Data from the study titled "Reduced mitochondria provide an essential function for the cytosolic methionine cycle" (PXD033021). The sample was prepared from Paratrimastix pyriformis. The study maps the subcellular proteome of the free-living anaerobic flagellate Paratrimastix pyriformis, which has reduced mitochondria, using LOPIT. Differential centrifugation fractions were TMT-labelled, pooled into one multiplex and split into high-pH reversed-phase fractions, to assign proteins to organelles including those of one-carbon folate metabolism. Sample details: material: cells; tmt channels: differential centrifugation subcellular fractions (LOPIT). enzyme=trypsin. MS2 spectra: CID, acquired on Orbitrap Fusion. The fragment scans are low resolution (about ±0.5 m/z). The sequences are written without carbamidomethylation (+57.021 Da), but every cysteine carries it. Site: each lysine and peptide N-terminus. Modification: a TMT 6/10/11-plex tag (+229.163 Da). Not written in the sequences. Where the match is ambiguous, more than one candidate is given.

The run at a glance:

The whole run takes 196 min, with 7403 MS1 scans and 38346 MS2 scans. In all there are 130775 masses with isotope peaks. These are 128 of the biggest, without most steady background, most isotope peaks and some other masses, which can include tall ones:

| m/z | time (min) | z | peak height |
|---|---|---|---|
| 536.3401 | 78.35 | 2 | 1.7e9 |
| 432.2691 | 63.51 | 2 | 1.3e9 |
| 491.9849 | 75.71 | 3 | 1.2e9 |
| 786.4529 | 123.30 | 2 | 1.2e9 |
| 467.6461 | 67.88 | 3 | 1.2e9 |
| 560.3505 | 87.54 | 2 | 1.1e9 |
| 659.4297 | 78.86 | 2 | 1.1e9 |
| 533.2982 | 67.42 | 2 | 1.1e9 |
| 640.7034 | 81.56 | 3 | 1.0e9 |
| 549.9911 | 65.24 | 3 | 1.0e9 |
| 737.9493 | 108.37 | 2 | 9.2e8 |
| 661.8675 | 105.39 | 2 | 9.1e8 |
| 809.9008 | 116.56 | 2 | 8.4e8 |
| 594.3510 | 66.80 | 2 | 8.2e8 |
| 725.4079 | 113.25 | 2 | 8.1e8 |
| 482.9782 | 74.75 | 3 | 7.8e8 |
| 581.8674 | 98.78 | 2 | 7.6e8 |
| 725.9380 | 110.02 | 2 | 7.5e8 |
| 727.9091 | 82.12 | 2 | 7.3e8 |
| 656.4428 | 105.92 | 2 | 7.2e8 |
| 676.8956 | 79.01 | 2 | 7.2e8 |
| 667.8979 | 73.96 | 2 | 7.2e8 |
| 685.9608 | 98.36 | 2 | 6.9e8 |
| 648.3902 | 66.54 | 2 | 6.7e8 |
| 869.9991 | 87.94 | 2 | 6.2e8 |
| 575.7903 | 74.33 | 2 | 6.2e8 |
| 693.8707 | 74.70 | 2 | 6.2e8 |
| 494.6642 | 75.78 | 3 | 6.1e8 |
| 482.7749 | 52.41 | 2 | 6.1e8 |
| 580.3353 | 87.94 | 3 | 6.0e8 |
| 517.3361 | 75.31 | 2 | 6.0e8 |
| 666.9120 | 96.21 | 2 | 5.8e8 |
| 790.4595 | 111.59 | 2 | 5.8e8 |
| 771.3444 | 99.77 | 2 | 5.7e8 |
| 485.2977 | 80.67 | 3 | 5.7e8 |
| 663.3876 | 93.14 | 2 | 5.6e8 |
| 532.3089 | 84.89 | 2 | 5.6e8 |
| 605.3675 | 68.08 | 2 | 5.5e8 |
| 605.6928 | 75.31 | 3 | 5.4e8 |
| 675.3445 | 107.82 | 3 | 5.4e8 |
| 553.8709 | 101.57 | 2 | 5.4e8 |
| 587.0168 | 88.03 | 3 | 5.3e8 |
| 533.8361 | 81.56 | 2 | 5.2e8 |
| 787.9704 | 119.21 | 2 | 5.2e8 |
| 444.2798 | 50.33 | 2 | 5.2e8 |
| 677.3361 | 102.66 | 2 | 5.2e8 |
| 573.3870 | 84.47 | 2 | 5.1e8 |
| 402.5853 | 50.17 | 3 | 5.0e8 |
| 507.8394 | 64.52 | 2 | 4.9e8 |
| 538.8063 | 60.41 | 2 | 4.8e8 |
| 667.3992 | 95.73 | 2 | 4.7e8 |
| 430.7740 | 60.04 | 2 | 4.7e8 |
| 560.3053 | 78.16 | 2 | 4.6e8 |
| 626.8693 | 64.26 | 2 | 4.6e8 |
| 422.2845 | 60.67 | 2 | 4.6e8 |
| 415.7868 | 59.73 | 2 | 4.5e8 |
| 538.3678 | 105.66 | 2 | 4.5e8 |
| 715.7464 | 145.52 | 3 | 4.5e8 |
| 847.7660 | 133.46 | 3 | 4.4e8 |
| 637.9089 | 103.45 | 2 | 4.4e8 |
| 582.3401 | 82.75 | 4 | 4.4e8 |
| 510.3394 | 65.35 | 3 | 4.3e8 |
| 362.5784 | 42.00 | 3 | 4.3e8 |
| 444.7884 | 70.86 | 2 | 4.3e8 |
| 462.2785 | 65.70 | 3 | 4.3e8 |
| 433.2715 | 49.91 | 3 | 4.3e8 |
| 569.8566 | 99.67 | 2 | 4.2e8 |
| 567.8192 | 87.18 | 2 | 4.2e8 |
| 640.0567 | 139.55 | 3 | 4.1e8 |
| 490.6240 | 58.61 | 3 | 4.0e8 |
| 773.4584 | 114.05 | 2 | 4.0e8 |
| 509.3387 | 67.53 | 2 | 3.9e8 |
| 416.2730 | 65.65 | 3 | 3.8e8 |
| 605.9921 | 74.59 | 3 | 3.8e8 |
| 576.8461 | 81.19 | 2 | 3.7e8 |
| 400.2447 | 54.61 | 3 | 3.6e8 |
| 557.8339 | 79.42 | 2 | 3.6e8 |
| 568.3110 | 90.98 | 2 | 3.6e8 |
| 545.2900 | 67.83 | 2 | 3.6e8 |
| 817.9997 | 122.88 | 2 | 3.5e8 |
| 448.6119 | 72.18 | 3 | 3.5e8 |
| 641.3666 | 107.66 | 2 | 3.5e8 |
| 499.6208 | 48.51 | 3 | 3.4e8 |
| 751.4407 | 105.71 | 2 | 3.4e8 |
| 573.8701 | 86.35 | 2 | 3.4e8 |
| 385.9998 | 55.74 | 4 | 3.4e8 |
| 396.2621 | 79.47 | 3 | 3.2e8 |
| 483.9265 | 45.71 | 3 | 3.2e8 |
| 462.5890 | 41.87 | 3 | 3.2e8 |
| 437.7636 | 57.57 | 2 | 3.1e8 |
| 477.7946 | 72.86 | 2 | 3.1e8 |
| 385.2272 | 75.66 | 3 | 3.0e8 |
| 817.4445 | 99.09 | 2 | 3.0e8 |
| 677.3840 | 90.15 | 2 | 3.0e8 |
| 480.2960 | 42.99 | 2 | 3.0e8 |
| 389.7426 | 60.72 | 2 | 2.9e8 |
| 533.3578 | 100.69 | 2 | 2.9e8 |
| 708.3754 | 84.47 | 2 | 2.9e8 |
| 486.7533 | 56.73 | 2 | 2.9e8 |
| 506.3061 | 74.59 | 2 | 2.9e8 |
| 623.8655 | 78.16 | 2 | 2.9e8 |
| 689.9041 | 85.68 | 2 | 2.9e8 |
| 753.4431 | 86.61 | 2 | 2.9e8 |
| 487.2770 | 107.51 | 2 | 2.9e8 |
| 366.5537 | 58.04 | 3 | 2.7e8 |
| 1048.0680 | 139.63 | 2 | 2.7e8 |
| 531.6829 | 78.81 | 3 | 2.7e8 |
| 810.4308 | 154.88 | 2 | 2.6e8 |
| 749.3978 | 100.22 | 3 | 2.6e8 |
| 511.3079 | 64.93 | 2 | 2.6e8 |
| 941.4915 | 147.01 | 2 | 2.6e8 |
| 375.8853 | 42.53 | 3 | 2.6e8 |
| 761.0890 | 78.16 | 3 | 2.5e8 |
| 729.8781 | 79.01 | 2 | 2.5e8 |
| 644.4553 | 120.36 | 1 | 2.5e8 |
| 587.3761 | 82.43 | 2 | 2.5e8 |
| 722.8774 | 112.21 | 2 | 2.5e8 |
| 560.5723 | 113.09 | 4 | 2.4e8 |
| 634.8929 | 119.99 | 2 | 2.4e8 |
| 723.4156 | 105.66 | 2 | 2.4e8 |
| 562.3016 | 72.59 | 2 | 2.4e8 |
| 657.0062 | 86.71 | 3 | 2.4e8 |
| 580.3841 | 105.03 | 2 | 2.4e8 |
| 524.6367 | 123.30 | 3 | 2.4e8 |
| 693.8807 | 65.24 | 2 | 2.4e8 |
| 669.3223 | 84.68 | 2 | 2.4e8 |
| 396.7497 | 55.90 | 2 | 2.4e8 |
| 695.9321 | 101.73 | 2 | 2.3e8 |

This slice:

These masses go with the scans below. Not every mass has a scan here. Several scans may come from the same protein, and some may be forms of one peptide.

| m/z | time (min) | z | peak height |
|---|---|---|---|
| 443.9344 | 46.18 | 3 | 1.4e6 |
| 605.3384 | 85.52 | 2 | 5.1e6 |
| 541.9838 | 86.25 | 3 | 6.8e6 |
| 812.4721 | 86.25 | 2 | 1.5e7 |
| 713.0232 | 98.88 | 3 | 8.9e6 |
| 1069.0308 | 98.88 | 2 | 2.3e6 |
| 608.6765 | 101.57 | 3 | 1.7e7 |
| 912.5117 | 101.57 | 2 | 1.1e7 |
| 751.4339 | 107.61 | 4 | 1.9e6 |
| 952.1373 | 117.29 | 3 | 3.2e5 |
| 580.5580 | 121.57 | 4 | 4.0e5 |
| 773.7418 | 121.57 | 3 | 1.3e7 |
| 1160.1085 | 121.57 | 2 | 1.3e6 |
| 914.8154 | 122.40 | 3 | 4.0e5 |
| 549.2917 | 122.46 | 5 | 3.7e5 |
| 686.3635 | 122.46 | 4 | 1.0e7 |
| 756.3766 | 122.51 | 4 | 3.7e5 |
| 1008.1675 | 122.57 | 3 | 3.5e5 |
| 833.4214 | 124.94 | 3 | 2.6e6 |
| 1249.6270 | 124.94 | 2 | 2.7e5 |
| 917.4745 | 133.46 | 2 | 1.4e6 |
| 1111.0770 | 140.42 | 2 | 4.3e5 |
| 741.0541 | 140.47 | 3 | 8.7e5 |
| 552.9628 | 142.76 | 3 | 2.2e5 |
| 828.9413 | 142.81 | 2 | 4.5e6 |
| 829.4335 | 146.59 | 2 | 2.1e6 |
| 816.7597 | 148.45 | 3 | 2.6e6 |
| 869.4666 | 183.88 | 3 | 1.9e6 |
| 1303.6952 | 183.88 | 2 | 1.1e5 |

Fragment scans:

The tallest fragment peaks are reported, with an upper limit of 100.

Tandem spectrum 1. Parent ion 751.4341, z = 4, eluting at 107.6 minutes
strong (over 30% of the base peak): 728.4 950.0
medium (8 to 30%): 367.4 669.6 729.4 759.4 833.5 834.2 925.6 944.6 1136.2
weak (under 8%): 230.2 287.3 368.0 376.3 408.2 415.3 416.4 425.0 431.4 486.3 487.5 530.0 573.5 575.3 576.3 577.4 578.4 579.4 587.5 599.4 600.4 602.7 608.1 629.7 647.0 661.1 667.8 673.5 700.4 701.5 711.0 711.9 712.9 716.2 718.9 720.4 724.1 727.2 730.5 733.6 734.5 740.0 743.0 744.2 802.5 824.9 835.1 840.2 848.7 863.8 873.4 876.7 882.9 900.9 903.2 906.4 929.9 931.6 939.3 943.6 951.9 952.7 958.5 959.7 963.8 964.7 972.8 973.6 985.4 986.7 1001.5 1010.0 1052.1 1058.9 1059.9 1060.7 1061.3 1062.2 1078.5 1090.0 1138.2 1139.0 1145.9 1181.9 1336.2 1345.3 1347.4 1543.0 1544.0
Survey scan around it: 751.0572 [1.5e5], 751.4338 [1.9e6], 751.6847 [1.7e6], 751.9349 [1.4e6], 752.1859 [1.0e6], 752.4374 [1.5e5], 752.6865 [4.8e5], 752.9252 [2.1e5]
Candidate sequences: {"GQALEPCPVRPFYISPLDKK": "high"}
Protein: Fe-hydrogenase (PAPYR_6388, A0ABQ8UFD4)
Annotated peaks:
728.4	b5
759.4	y15(3+)
367.4	y2(2+)
729.4	b5 13C
669.6	b10(2+)
833.5	y10(2+)
944.6	y4-17
530.0	y5(2+)
943.6	y4-18
599.4	b4
573.5	y6(2+)
1138.2	y15(2+)
733.6	y2
486.3	b3
1058.9	y5
415.3	b2
600.4	b4 13C
1145.9	y6
734.5	y2 13C
487.5	b3 13C

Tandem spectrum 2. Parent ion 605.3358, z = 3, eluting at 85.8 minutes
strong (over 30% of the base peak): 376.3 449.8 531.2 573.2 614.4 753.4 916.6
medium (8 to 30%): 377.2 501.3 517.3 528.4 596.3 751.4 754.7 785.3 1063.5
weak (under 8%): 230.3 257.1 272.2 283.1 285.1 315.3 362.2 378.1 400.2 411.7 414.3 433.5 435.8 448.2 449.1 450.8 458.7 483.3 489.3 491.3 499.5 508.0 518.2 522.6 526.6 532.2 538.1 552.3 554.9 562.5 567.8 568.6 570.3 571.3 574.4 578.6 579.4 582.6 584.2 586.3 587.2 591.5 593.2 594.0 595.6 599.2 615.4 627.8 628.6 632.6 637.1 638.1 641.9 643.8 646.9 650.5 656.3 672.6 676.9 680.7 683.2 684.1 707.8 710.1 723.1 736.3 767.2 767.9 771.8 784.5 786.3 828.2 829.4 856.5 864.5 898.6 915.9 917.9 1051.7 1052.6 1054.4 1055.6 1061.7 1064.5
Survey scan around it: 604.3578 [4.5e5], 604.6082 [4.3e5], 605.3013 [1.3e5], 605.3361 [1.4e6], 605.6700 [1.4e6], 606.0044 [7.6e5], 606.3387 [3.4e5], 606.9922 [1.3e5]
Candidate sequences: {"LASIHFYPQQQPR": "high"}
Protein: isoleucine--tRNA ligase (PAPYR_809, A0ABQ8UWE3)
Annotated peaks:
753.4	y6
376.3	b5(2+)
449.8	b6(2+)
531.2	b7(2+)
614.4	b4
916.6	y7
1063.5	y8
751.4	b5
501.3	b3
596.3	b4-18
528.4	y4
1061.7	b7
898.6	b6
400.2	y3
1064.5	y8 13C
272.2	y2
483.3	b3-18
656.3	y5
615.4	b4 13C

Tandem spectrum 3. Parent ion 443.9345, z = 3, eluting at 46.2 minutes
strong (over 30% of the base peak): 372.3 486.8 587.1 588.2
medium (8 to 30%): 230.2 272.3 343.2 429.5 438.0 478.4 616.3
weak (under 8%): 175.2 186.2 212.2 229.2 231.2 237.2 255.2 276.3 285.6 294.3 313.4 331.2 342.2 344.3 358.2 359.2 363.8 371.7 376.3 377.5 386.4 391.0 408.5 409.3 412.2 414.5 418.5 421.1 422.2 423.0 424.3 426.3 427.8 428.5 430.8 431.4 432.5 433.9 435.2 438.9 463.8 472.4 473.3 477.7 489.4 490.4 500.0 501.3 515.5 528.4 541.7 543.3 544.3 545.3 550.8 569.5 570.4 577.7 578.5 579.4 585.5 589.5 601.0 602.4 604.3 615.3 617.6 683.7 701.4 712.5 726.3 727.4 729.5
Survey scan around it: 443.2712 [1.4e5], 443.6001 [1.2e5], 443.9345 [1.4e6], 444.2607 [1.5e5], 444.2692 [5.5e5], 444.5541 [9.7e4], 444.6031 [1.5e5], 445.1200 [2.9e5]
Candidate sequences: {"ELDRPNK": "high"}
Protein: Tetratricopeptide repeat protein 21B (PAPYR_7766, A0ABQ8UCD6)
Annotated peaks:
372.3	y4(2+) or b4(2+)
486.8	y6(2+)
438.0	precursor-18(3+)
429.5	y5(2+)
376.3	y1
358.2	y1-18
490.4	y2
377.5	y1 13C

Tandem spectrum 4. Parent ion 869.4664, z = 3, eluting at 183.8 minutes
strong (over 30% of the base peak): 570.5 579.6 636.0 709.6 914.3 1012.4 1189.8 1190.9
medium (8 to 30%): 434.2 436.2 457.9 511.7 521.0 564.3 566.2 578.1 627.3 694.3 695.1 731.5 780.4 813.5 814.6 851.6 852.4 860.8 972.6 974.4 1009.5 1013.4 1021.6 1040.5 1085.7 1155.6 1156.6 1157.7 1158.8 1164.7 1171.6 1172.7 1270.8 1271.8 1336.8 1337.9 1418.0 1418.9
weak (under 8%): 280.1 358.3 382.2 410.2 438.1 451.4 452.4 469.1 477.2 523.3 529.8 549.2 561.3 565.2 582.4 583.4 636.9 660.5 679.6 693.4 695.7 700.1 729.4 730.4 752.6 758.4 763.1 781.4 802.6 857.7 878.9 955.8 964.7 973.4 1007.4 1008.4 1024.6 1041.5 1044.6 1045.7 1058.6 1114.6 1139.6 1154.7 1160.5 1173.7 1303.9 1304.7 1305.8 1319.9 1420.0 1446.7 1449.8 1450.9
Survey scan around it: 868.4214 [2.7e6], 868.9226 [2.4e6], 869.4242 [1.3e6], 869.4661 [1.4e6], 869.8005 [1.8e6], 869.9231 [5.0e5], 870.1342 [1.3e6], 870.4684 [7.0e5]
Candidate sequences: {"QPTAWTGSVLFPQIATLQGTNF": "high"}
Protein: Fe-hydrogenase (PAPYR_6388, A0ABQ8UFD4)
Annotated peaks:
636.0	b10(2+)
709.6	b11(2+)
579.6	b9(2+)
1012.4	b17-18(2+)
1189.8	y11
1190.9	y11 13C
914.3	b15(2+)
566.2	y5
1418.9	b11 13C
1418.0	b11
1157.7	b9
851.6	y8
813.5	b5
627.3	b4
780.4	y7
1270.8	b10
1336.8	y12
1158.8	b9 13C
1271.8	b10 13C
1040.5	b8-18
1041.5	b8-18 13C
1139.6	b9-18
1058.6	b8
549.2	y5-17
1449.8	y13
280.1	y2
781.4	y7 13C
679.6	y6
358.3	b1

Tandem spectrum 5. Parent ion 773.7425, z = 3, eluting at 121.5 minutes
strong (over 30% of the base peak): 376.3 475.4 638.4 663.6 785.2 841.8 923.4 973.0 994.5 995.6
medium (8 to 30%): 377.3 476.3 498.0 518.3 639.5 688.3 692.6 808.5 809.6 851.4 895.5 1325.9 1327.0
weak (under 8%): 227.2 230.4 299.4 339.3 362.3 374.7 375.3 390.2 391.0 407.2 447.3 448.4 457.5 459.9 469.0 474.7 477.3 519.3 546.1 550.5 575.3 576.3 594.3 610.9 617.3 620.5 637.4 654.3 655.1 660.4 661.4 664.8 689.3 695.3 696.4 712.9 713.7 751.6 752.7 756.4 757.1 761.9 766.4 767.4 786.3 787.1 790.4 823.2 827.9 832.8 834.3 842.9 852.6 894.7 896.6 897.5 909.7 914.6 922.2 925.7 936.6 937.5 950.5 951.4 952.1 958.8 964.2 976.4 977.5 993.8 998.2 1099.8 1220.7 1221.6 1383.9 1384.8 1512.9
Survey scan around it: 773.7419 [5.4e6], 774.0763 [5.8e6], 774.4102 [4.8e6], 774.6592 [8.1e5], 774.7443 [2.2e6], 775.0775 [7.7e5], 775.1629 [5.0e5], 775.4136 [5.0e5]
Candidate sequences: {"GCFTAEVPEYQGLYVK": "high"}
Protein: isoleucine--tRNA ligase (PAPYR_809, A0ABQ8UWE3)
Annotated peaks:
994.5	b7
841.8	b13(2+)
663.6	y9(2+)
995.6	b7 13C
785.2	b12(2+)
638.4	y3
376.3	y1
475.4	y2
808.5	y5
639.5	y3 13C
895.5	b6
498.0	b7(2+)
476.3	y2 13C
809.6	y5 13C
692.6	b10(2+)
377.3	y1 13C
1325.9	y9
751.6	y4
896.6	b6 13C
936.6	y6
1220.7	b9
756.4	b11(2+)
695.3	b4
1221.6	b9 13C
712.9	y10(2+)
620.5	y3-18
550.5	y7(2+)
766.4	b5
937.5	y6 13C
594.3	b3
469.0	y6(2+)
767.4	b5 13C
696.4	b4 13C

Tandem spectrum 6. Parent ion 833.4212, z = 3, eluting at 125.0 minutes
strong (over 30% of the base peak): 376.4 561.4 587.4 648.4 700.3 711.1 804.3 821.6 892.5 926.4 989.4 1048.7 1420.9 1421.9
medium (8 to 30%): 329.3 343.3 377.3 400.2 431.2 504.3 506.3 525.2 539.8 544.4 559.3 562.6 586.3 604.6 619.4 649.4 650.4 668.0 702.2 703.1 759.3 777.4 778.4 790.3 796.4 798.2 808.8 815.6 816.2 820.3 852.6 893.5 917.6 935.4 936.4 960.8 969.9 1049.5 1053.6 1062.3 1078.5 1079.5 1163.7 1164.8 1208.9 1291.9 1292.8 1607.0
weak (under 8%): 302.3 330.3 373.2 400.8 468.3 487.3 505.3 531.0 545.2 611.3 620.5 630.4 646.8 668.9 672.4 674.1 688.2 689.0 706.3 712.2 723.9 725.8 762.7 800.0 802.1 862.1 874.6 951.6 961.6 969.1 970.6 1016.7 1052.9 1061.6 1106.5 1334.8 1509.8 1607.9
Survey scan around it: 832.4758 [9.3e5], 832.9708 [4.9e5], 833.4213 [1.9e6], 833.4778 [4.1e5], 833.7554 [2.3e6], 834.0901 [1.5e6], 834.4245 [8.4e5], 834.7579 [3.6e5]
Candidate sequences: {"IYLSNDLDQEWDESGQK": "high"}
Protein: Tetratricopeptide repeat protein 21B (PAPYR_7766, A0ABQ8UCD6)
Annotated peaks:
711.1	b10(2+)
561.4	y3
804.3	b11(2+)
648.4	y4
376.4	y1
926.4	b13(2+)
1420.9	b10
892.5	y6
1421.9	b10 13C
1048.7	b7
1078.5	y7
777.4	y5
504.3	y2
619.4	b3
539.8	y7(2+)
969.9	b14(2+)
1079.5	y7 13C
1291.9	b9
1163.7	b8
893.5	y6 13C
1049.5	b7 13C
649.4	y4 13C
604.6	y8(2+)
1292.8	b9 13C
343.3	b1
506.3	b2
544.4	y3-17
917.6	b6-18
852.6	b12-18(2+)
935.4	b6
1062.3	b16(2+)
377.3	y1 13C
778.4	y5 13C
1607.0	b11
505.3	y2 13C
1607.9	b11 13C
620.5	b3 13C
487.3	y2-17
1061.6	y7-17
630.4	y4-18
545.2	y3-17 13C

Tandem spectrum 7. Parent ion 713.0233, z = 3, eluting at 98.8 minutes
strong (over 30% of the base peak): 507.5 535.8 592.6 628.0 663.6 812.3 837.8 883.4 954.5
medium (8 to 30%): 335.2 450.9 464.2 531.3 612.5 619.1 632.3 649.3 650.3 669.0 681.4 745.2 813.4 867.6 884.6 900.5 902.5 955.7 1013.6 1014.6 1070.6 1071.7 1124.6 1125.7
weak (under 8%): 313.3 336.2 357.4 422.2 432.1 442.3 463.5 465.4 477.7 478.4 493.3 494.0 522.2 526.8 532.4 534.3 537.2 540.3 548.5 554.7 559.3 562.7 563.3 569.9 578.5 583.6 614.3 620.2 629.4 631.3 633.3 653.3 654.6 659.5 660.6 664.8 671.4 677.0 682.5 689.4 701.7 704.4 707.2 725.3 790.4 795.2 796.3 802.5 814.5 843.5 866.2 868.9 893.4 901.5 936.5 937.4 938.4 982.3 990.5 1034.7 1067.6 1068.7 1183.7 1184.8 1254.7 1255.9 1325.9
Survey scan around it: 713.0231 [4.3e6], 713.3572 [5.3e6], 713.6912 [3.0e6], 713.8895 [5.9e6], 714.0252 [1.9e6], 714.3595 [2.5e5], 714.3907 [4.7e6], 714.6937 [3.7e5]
Candidate sequences: {"SDVTGPGGIGIAAYNAECR": "high"}
Protein: isoleucine--tRNA ligase (PAPYR_809, A0ABQ8UWE3)
Annotated peaks:
628.0	b12(2+)
592.6	b11(2+)
663.6	b13(2+)
535.8	b10(2+)
837.8	b16(2+)
812.3	y6
883.4	y7
954.5	y8
507.5	b9(2+)
649.3	y5
813.4	y6 13C
884.6	y7 13C
464.2	y3
1013.6	b9
450.9	b8(2+)
335.2	y2
745.2	b14(2+)
619.1	b12-18(2+) or y11(2+)
900.5	b8
1070.6	b10
531.3	b3
1124.6	y10
1014.6	b9 13C
632.3	b4 or y5-17
650.3	y5 13C
1125.7	y10 13C
1071.7	b10 13C
562.7	y10(2+)
689.4	b5
465.4	y3 13C
901.5	b8 13C
937.4	y8-17
1183.7	b11
534.3	y9(2+)
843.5	b7
532.4	b3 13C
1067.6	y9
442.3	y7(2+)
477.7	y8(2+)
938.4	y8-17 13C
1325.9	b13
1254.7	b12
1255.9	b12 13C

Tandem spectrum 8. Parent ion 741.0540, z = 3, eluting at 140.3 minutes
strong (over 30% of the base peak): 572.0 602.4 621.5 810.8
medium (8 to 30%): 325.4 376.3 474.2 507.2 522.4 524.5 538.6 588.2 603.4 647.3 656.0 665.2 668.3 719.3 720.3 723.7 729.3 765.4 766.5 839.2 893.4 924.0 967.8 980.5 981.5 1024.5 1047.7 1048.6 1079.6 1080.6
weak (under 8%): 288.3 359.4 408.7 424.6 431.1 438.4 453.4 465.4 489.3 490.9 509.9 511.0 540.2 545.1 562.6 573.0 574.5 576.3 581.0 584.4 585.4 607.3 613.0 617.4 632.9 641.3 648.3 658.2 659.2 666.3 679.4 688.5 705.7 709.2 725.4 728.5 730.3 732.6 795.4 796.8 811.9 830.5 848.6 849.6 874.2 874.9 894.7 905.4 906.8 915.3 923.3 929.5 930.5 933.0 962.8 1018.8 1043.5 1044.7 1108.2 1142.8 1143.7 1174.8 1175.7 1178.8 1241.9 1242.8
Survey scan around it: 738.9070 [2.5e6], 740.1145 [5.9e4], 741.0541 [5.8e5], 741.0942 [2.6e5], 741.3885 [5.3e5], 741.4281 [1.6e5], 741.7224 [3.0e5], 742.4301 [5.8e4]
Candidate sequences: {"NYPDPLNVVSQYGADALR": "high"}
Protein: isoleucine--tRNA ligase (PAPYR_809, A0ABQ8UWE3)
Annotated peaks:
572.0	b8(2+)
810.8	b12(2+)
621.5	b9(2+)
602.4	y6
980.5	y9
719.3	b4
765.4	y7
665.2	b10(2+)
981.5	y9 13C
522.4	b7(2+)
967.8	b16(2+)
729.3	b11(2+)
720.3	b4 13C
474.2	y4
1079.6	y10
839.2	b13(2+)
603.4	y6 13C
893.4	y8
656.0	b10-18(2+)
647.3	y12(2+)
507.2	b2
1080.6	y10 13C
576.3	a3
1043.5	b7
929.5	b6
540.2	y10(2+)
288.3	y2

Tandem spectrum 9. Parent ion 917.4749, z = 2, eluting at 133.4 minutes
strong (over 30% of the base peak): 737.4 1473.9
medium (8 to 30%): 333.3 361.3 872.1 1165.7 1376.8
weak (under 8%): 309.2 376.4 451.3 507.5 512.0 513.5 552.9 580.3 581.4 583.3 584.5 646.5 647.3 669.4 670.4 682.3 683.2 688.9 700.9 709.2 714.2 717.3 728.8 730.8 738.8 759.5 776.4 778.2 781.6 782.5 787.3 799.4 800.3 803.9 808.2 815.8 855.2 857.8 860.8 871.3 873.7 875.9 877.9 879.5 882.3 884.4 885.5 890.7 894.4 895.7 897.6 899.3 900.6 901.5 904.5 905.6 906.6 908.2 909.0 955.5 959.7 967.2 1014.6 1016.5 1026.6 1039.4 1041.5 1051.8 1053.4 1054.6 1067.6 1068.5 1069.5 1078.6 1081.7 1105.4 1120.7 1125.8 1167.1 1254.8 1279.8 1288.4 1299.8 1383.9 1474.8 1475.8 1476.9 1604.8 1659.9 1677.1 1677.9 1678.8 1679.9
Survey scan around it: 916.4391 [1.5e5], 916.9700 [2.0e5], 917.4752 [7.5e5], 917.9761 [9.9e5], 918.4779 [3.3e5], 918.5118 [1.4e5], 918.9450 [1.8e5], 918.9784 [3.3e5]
Candidate sequences: {"MPPNPLFVEEFER": "high"}
Protein: Tetratricopeptide repeat protein 21B (PAPYR_7766, A0ABQ8UCD6)
Annotated peaks:
737.4	y12(2+)
1473.9	y12
361.3	b1
1165.7	y9
333.3	a1
1376.8	y11
580.3	y4
1474.8	y12 13C
669.4	b4
1254.8	b9
1026.6	b7
955.5	y7
879.5	b6
1383.9	b10
688.9	y11(2+)
451.3	y3
1068.5	y8
1125.8	b8
583.3	y9(2+)
1659.9	b12
1279.8	y10
1069.5	y8 13C
670.4	b4 13C
581.4	y4 13C

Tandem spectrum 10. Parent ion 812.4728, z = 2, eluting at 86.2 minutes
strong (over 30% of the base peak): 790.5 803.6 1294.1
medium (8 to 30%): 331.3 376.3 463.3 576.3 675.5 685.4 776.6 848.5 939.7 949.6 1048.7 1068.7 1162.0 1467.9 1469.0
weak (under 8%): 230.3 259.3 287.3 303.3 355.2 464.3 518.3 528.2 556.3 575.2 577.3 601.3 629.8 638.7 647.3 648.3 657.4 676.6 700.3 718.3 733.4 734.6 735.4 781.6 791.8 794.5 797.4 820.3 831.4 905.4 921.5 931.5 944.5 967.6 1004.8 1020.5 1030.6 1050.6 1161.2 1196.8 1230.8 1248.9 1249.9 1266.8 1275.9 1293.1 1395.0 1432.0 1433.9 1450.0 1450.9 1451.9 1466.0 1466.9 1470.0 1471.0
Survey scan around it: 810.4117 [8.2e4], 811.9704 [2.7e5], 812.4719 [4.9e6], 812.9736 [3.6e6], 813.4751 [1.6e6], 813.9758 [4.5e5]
Candidate sequences: {"TPQEYTVISK": "high"}
Protein: isoleucine--tRNA ligase (PAPYR_809, A0ABQ8UWE3)
Annotated peaks:
803.6	precursor-18(2+)
331.3	b1
463.3	y2
576.3	y3
939.7	y6
776.6	y5
685.4	b4
1048.7	b7
675.5	y4
1068.7	y7
949.6	b6
848.5	b5
376.3	y1
303.3	a1
647.3	y9(2+)
1248.9	b9
1030.6	b7-18
556.3	b3
1196.8	y8
464.3	y2 13C
577.3	y3 13C
1249.9	b9 13C
676.6	y4 13C

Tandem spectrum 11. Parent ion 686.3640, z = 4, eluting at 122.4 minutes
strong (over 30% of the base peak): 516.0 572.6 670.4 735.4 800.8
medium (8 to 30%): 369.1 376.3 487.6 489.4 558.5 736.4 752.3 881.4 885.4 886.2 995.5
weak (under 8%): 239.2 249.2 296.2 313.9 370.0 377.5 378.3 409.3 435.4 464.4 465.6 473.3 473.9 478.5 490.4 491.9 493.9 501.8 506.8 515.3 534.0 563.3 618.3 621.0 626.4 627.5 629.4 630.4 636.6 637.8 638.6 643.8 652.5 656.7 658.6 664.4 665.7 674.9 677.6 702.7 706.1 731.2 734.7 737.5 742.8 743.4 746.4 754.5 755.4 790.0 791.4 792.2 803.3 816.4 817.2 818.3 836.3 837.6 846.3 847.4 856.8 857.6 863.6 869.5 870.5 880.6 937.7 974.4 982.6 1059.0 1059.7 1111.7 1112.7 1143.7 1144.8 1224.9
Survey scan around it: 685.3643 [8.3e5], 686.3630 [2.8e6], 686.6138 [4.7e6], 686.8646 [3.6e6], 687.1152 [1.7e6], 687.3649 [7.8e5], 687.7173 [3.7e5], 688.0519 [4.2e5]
Candidate sequences: {"FGWDTHGLPVEYEIDQHLK": "high"}
Protein: isoleucine--tRNA ligase (PAPYR_809, A0ABQ8UWE3)
Annotated peaks:
800.8	y11(2+)
516.0	b7(2+)
670.4	b10(2+) or y15(3+)
572.6	b8(2+)
735.4	b4
489.4	y2
752.3	y10(2+) or b17(3+)
376.3	y1
736.4	b4 13C
885.4	y13(2+)
487.6	b6(2+)
836.3	b5
626.4	y3
491.9	y6(2+)
1143.7	b8
754.5	y4
816.4	b12(2+)
1059.0	b16(2+)
490.4	y2 13C
937.7	b14(2+)
1144.8	b8 13C
869.5	y5
627.5	y3 13C
755.4	y4 13C

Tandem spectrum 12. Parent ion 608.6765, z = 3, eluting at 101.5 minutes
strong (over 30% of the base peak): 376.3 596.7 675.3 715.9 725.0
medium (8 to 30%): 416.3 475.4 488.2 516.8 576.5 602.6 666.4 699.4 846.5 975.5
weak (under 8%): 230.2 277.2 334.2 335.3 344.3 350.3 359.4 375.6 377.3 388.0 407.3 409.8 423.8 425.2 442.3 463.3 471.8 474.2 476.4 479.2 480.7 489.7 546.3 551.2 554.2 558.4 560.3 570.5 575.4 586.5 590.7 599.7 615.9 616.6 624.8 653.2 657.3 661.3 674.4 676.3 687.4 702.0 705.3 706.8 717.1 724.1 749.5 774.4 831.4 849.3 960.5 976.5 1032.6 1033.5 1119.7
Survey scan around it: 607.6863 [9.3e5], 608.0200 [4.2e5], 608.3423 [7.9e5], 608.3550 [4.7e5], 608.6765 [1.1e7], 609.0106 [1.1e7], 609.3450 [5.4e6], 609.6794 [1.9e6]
Candidate sequences: {"VIQEFEGSETVK": "high"}
Protein: isoleucine--tRNA ligase (PAPYR_809, A0ABQ8UWE3)
Annotated peaks:
715.9	b11-18(2+)
376.3	y1
725.0	b11(2+)
675.3	b10(2+)
576.5	y3
475.4	y2
666.4	b10-18(2+)
602.6	precursor-18(3+)
416.3	y6-18(2+)
699.4	b4
488.2	b6(2+)
975.5	b6
516.8	b7(2+)
846.5	b5
560.3	b8(2+)
615.9	b9-18(2+)
624.8	b9(2+)
687.4	y4-18
1032.6	b7
377.3	y1 13C
570.5	b3
705.3	y4
1119.7	b8
976.5	b6 13C
1033.5	b7 13C
476.4	y2 13C

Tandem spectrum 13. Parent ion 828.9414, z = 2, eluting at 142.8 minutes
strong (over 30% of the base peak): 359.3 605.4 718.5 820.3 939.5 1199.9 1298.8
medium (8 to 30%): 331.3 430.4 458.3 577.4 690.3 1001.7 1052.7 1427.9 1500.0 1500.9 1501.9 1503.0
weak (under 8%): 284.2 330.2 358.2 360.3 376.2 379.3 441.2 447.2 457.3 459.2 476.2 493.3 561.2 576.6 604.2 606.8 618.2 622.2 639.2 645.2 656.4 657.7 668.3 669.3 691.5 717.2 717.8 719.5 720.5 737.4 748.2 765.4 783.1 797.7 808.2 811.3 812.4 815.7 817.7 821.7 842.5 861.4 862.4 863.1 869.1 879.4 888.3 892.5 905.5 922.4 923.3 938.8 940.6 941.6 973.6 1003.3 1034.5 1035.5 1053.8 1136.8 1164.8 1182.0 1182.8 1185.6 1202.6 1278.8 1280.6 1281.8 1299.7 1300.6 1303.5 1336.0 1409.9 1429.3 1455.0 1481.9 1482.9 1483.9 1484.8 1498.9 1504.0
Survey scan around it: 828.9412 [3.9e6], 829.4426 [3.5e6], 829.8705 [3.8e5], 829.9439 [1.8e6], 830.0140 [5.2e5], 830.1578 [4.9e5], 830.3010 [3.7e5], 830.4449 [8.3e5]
Candidate sequences: {"EVFLPWYNGFR": "high"}
Protein: isoleucine--tRNA ligase (PAPYR_809, A0ABQ8UWE3)
Annotated peaks:
939.5	y7
718.5	b4
605.4	b3
1199.9	y9
820.3	precursor-18(2+)
1298.8	y10
359.3	b1
458.3	b2
1052.7	y8
1001.7	b6
331.3	a1
690.3	a4
430.4	a2
577.4	a3
940.6	y7 13C
1164.8	b7
815.7	b5
719.5	b4 13C
1482.9	b10
656.4	y5
973.6	a6
1278.8	b8
922.4	y7-17
1299.7	y10 13C
476.2	y4-17
1136.8	a7
493.3	y4
1053.8	y8 13C
842.5	y6
459.2	b2 13C
1035.5	y8-17
1336.0	b9
1455.0	a10
1483.9	b10 13C
360.3	b1 13C
923.3	y7-17 13C

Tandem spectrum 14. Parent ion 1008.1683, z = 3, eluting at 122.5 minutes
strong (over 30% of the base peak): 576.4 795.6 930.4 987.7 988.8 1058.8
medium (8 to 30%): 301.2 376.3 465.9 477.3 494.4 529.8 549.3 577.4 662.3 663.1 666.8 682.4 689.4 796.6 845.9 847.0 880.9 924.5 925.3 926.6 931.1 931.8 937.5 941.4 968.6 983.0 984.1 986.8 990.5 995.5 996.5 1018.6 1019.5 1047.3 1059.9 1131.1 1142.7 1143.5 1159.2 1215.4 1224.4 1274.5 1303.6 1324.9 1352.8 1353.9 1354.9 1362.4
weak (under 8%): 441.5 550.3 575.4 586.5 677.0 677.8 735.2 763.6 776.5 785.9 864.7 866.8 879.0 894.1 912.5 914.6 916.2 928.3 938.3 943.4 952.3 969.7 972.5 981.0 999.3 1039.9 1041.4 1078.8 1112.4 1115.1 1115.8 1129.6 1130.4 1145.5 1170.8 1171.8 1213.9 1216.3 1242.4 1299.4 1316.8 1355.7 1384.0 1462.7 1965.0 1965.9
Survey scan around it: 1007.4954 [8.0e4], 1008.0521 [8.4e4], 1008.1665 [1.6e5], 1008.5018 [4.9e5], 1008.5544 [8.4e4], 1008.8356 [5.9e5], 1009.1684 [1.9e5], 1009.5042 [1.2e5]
Candidate sequences: {"APGNLLEAM[+15.9949]CCDGGCIAGPGSIVTK": "high"}
Protein: Fe-hydrogenase (PAPYR_6388, A0ABQ8UFD4)
Annotated peaks:
987.7	y8
576.4	y3
930.4	y7
1058.8	y9
988.8	y8 13C
795.6	b6
924.5	b7
1059.9	y9 13C
494.4	y8(2+)
477.3	y2
376.3	y1
1047.3	b18(2+)
995.5	b8
689.4	y4
301.2	b1
1018.6	b17(2+)
1142.7	b9
983.0	b16(2+)
925.3	b7 13C
465.9	y7(2+)
577.4	y3 13C
1224.4	b22(2+)
682.4	b5
529.8	y9(2+)
941.4	y16(2+)
926.6	b15(2+)
1352.8	y24-18(2+)
796.6	b6 13C
1171.8	y10
912.5	y7-18
586.5	y10(2+)
1462.7	b11
1965.0	b16
776.5	y5
1965.9	b16 13C

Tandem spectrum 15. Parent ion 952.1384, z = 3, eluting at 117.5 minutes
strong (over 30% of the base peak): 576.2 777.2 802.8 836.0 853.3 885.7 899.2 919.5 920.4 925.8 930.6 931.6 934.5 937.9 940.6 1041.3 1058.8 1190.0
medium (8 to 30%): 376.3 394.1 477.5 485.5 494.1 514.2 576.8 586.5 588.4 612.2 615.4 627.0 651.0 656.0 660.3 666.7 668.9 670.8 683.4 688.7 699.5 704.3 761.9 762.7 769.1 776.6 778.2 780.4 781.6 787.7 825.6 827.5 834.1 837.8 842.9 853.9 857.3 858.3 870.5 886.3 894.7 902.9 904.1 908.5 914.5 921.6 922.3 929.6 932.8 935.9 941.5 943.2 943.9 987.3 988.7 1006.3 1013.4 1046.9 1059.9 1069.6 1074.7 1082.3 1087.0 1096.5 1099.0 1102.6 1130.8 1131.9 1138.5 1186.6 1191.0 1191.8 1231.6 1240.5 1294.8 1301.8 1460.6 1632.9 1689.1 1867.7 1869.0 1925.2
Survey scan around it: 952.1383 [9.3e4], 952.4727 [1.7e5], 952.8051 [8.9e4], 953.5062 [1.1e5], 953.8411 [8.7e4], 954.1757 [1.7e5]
Against scan 14, this peptide measures about 168.09 Da lighter. The peaks in common include that scan's y1, y3, y5, y7, y9 and y10(2+). Shifted by that mass, divided by the ion's charge: scan 14's b5 to 514.2 (b3 here), b8 to 827.5 (b6 here), b16(2+) to 899.2 (b14(2+) here), b17(2+) to 934.5 (b15(2+) here).
Candidate sequences: {"GNLLEAM[+15.9949]CCDGGCIAGPGSIVTK": "high"}
Protein: Fe-hydrogenase (PAPYR_6388, A0ABQ8UFD4)
Annotated peaks:
934.5	b15(2+)
940.6	y16(2+)
1190.0	b21(2+)
1058.8	y9
576.2	y3
899.2	b14(2+)
930.6	y7
1240.5	b22(2+)
514.2	b3
776.6	y5
666.7	y11(2+)
1059.9	y9 13C
376.3	y1
586.5	y10(2+)
1867.7	b15
827.5	b6

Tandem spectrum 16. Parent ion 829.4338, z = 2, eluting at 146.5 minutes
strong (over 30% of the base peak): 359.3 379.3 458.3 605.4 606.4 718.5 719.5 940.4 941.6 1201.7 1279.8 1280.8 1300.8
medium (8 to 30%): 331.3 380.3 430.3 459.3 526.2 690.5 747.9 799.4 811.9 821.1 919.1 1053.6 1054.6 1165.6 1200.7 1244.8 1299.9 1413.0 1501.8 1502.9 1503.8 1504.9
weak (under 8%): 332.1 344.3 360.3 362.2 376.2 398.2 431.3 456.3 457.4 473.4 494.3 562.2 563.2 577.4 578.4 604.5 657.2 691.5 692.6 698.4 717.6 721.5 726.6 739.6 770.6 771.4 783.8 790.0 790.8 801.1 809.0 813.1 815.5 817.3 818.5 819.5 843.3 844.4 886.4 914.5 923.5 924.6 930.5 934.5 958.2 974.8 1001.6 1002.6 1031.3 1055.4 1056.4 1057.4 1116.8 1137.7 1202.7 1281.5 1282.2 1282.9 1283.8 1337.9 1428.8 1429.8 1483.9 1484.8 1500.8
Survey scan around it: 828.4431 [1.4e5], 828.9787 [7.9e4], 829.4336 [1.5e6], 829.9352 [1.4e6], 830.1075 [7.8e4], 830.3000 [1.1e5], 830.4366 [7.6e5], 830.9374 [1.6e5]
Compared with scan 13, this peptide measures about 0.98 Da heavier. Shared peaks include scan 13's b1, b2, b3, b4, b5 and b6.
Candidate sequences: {"EVFLPWYN[+0.9840]GFR": "high"}
Protein: isoleucine--tRNA ligase (PAPYR_809, A0ABQ8UWE3)
Annotated peaks:
379.3	y3
718.5	b4
605.4	b3
940.4	y7
1279.8	b8
359.3	b1
606.4	b3 13C
458.3	b2
380.3	y3 13C
1053.6	y8
1299.9	y10
1200.7	y9
331.3	a1
690.5	a4
430.3	a2
459.3	b2 13C
1001.6	b6
577.4	a3
923.5	y7-17
815.5	b5
494.3	y4
360.3	b1 13C
1483.9	b10
362.2	y3-17
843.3	y6

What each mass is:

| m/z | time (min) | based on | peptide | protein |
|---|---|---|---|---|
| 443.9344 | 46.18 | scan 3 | ELDRPNK | Tetratricopeptide repeat protein 21B (A0ABQ8UCD6) |
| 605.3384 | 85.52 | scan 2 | LASIHFYPQQQPR | isoleucine--tRNA ligase (A0ABQ8UWE3) |
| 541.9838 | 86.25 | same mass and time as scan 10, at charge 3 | TPQEYTVISK | isoleucine--tRNA ligase (A0ABQ8UWE3) |
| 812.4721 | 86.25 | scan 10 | TPQEYTVISK | isoleucine--tRNA ligase (A0ABQ8UWE3) |
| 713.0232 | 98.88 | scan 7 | SDVTGPGGIGIAAYNAECR | isoleucine--tRNA ligase (A0ABQ8UWE3) |
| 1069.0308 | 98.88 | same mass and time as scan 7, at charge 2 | SDVTGPGGIGIAAYNAECR | isoleucine--tRNA ligase (A0ABQ8UWE3) |
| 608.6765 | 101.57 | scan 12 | VIQEFEGSETVK | isoleucine--tRNA ligase (A0ABQ8UWE3) |
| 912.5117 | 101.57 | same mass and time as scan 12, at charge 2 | VIQEFEGSETVK | isoleucine--tRNA ligase (A0ABQ8UWE3) |
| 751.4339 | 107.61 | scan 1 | GQALEPCPVRPFYISPLDKK | Fe-hydrogenase (A0ABQ8UFD4) |
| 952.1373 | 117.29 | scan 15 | GNLLEAM[+15.9949]CCDGGCIAGPGSIVTK | Fe-hydrogenase (A0ABQ8UFD4) |
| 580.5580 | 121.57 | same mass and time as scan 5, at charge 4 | GCFTAEVPEYQGLYVK | isoleucine--tRNA ligase (A0ABQ8UWE3) |
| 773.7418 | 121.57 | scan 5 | GCFTAEVPEYQGLYVK | isoleucine--tRNA ligase (A0ABQ8UWE3) |
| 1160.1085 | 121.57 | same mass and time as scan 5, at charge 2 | GCFTAEVPEYQGLYVK | isoleucine--tRNA ligase (A0ABQ8UWE3) |
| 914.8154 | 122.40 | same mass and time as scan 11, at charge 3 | FGWDTHGLPVEYEIDQHLK | isoleucine--tRNA ligase (A0ABQ8UWE3) |
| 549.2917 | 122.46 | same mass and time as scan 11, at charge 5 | FGWDTHGLPVEYEIDQHLK | isoleucine--tRNA ligase (A0ABQ8UWE3) |
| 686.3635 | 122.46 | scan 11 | FGWDTHGLPVEYEIDQHLK | isoleucine--tRNA ligase (A0ABQ8UWE3) |
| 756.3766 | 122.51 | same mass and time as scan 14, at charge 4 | APGNLLEAM[+15.9949]CCDGGCIAGPGSIVTK | Fe-hydrogenase (A0ABQ8UFD4) |
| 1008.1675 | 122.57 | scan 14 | APGNLLEAM[+15.9949]CCDGGCIAGPGSIVTK | Fe-hydrogenase (A0ABQ8UFD4) |
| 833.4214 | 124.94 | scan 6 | IYLSNDLDQEWDESGQK | Tetratricopeptide repeat protein 21B (A0ABQ8UCD6) |
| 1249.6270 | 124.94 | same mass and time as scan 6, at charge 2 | IYLSNDLDQEWDESGQK | Tetratricopeptide repeat protein 21B (A0ABQ8UCD6) |
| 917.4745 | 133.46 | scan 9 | MPPNPLFVEEFER | Tetratricopeptide repeat protein 21B (A0ABQ8UCD6) |
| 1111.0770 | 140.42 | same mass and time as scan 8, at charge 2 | NYPDPLNVVSQYGADALR | isoleucine--tRNA ligase (A0ABQ8UWE3) |
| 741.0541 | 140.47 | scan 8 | NYPDPLNVVSQYGADALR | isoleucine--tRNA ligase (A0ABQ8UWE3) |
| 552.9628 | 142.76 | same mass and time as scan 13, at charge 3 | EVFLPWYNGFR | isoleucine--tRNA ligase (A0ABQ8UWE3) |
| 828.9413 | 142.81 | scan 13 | EVFLPWYNGFR | isoleucine--tRNA ligase (A0ABQ8UWE3) |
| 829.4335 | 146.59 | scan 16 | EVFLPWYN[+0.9840]GFR | isoleucine--tRNA ligase (A0ABQ8UWE3) |
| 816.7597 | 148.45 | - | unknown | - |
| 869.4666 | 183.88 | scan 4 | QPTAWTGSVLFPQIATLQGTNF | Fe-hydrogenase (A0ABQ8UFD4) |
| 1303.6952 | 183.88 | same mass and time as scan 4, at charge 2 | QPTAWTGSVLFPQIATLQGTNF | Fe-hydrogenase (A0ABQ8UFD4) |

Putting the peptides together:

- Scans 1, 4, 14 and 15: 4 peptides of Fe-hydrogenase (PAPYR_6388, A0ABQ8UFD4). These scans cover residues 402-423, 491-510 and 525-549 of its 626 residues.
- Scans 2, 5, 7, 8, 10, 11, 12, 13 and 16: 8 peptides of isoleucine--tRNA ligase (PAPYR_809, A0ABQ8UWE3). These scans cover residues 83-101, 106-124, 272-281, 357-372, 609-626, 653-663, 767-779 and 877-888 of its 1092 residues.
- Scans 3, 6 and 9: 3 peptides of Tetratricopeptide repeat protein 21B (PAPYR_7766, A0ABQ8UCD6). These scans cover residues 4-20, 38-44 and 112-124 of its 248 residues.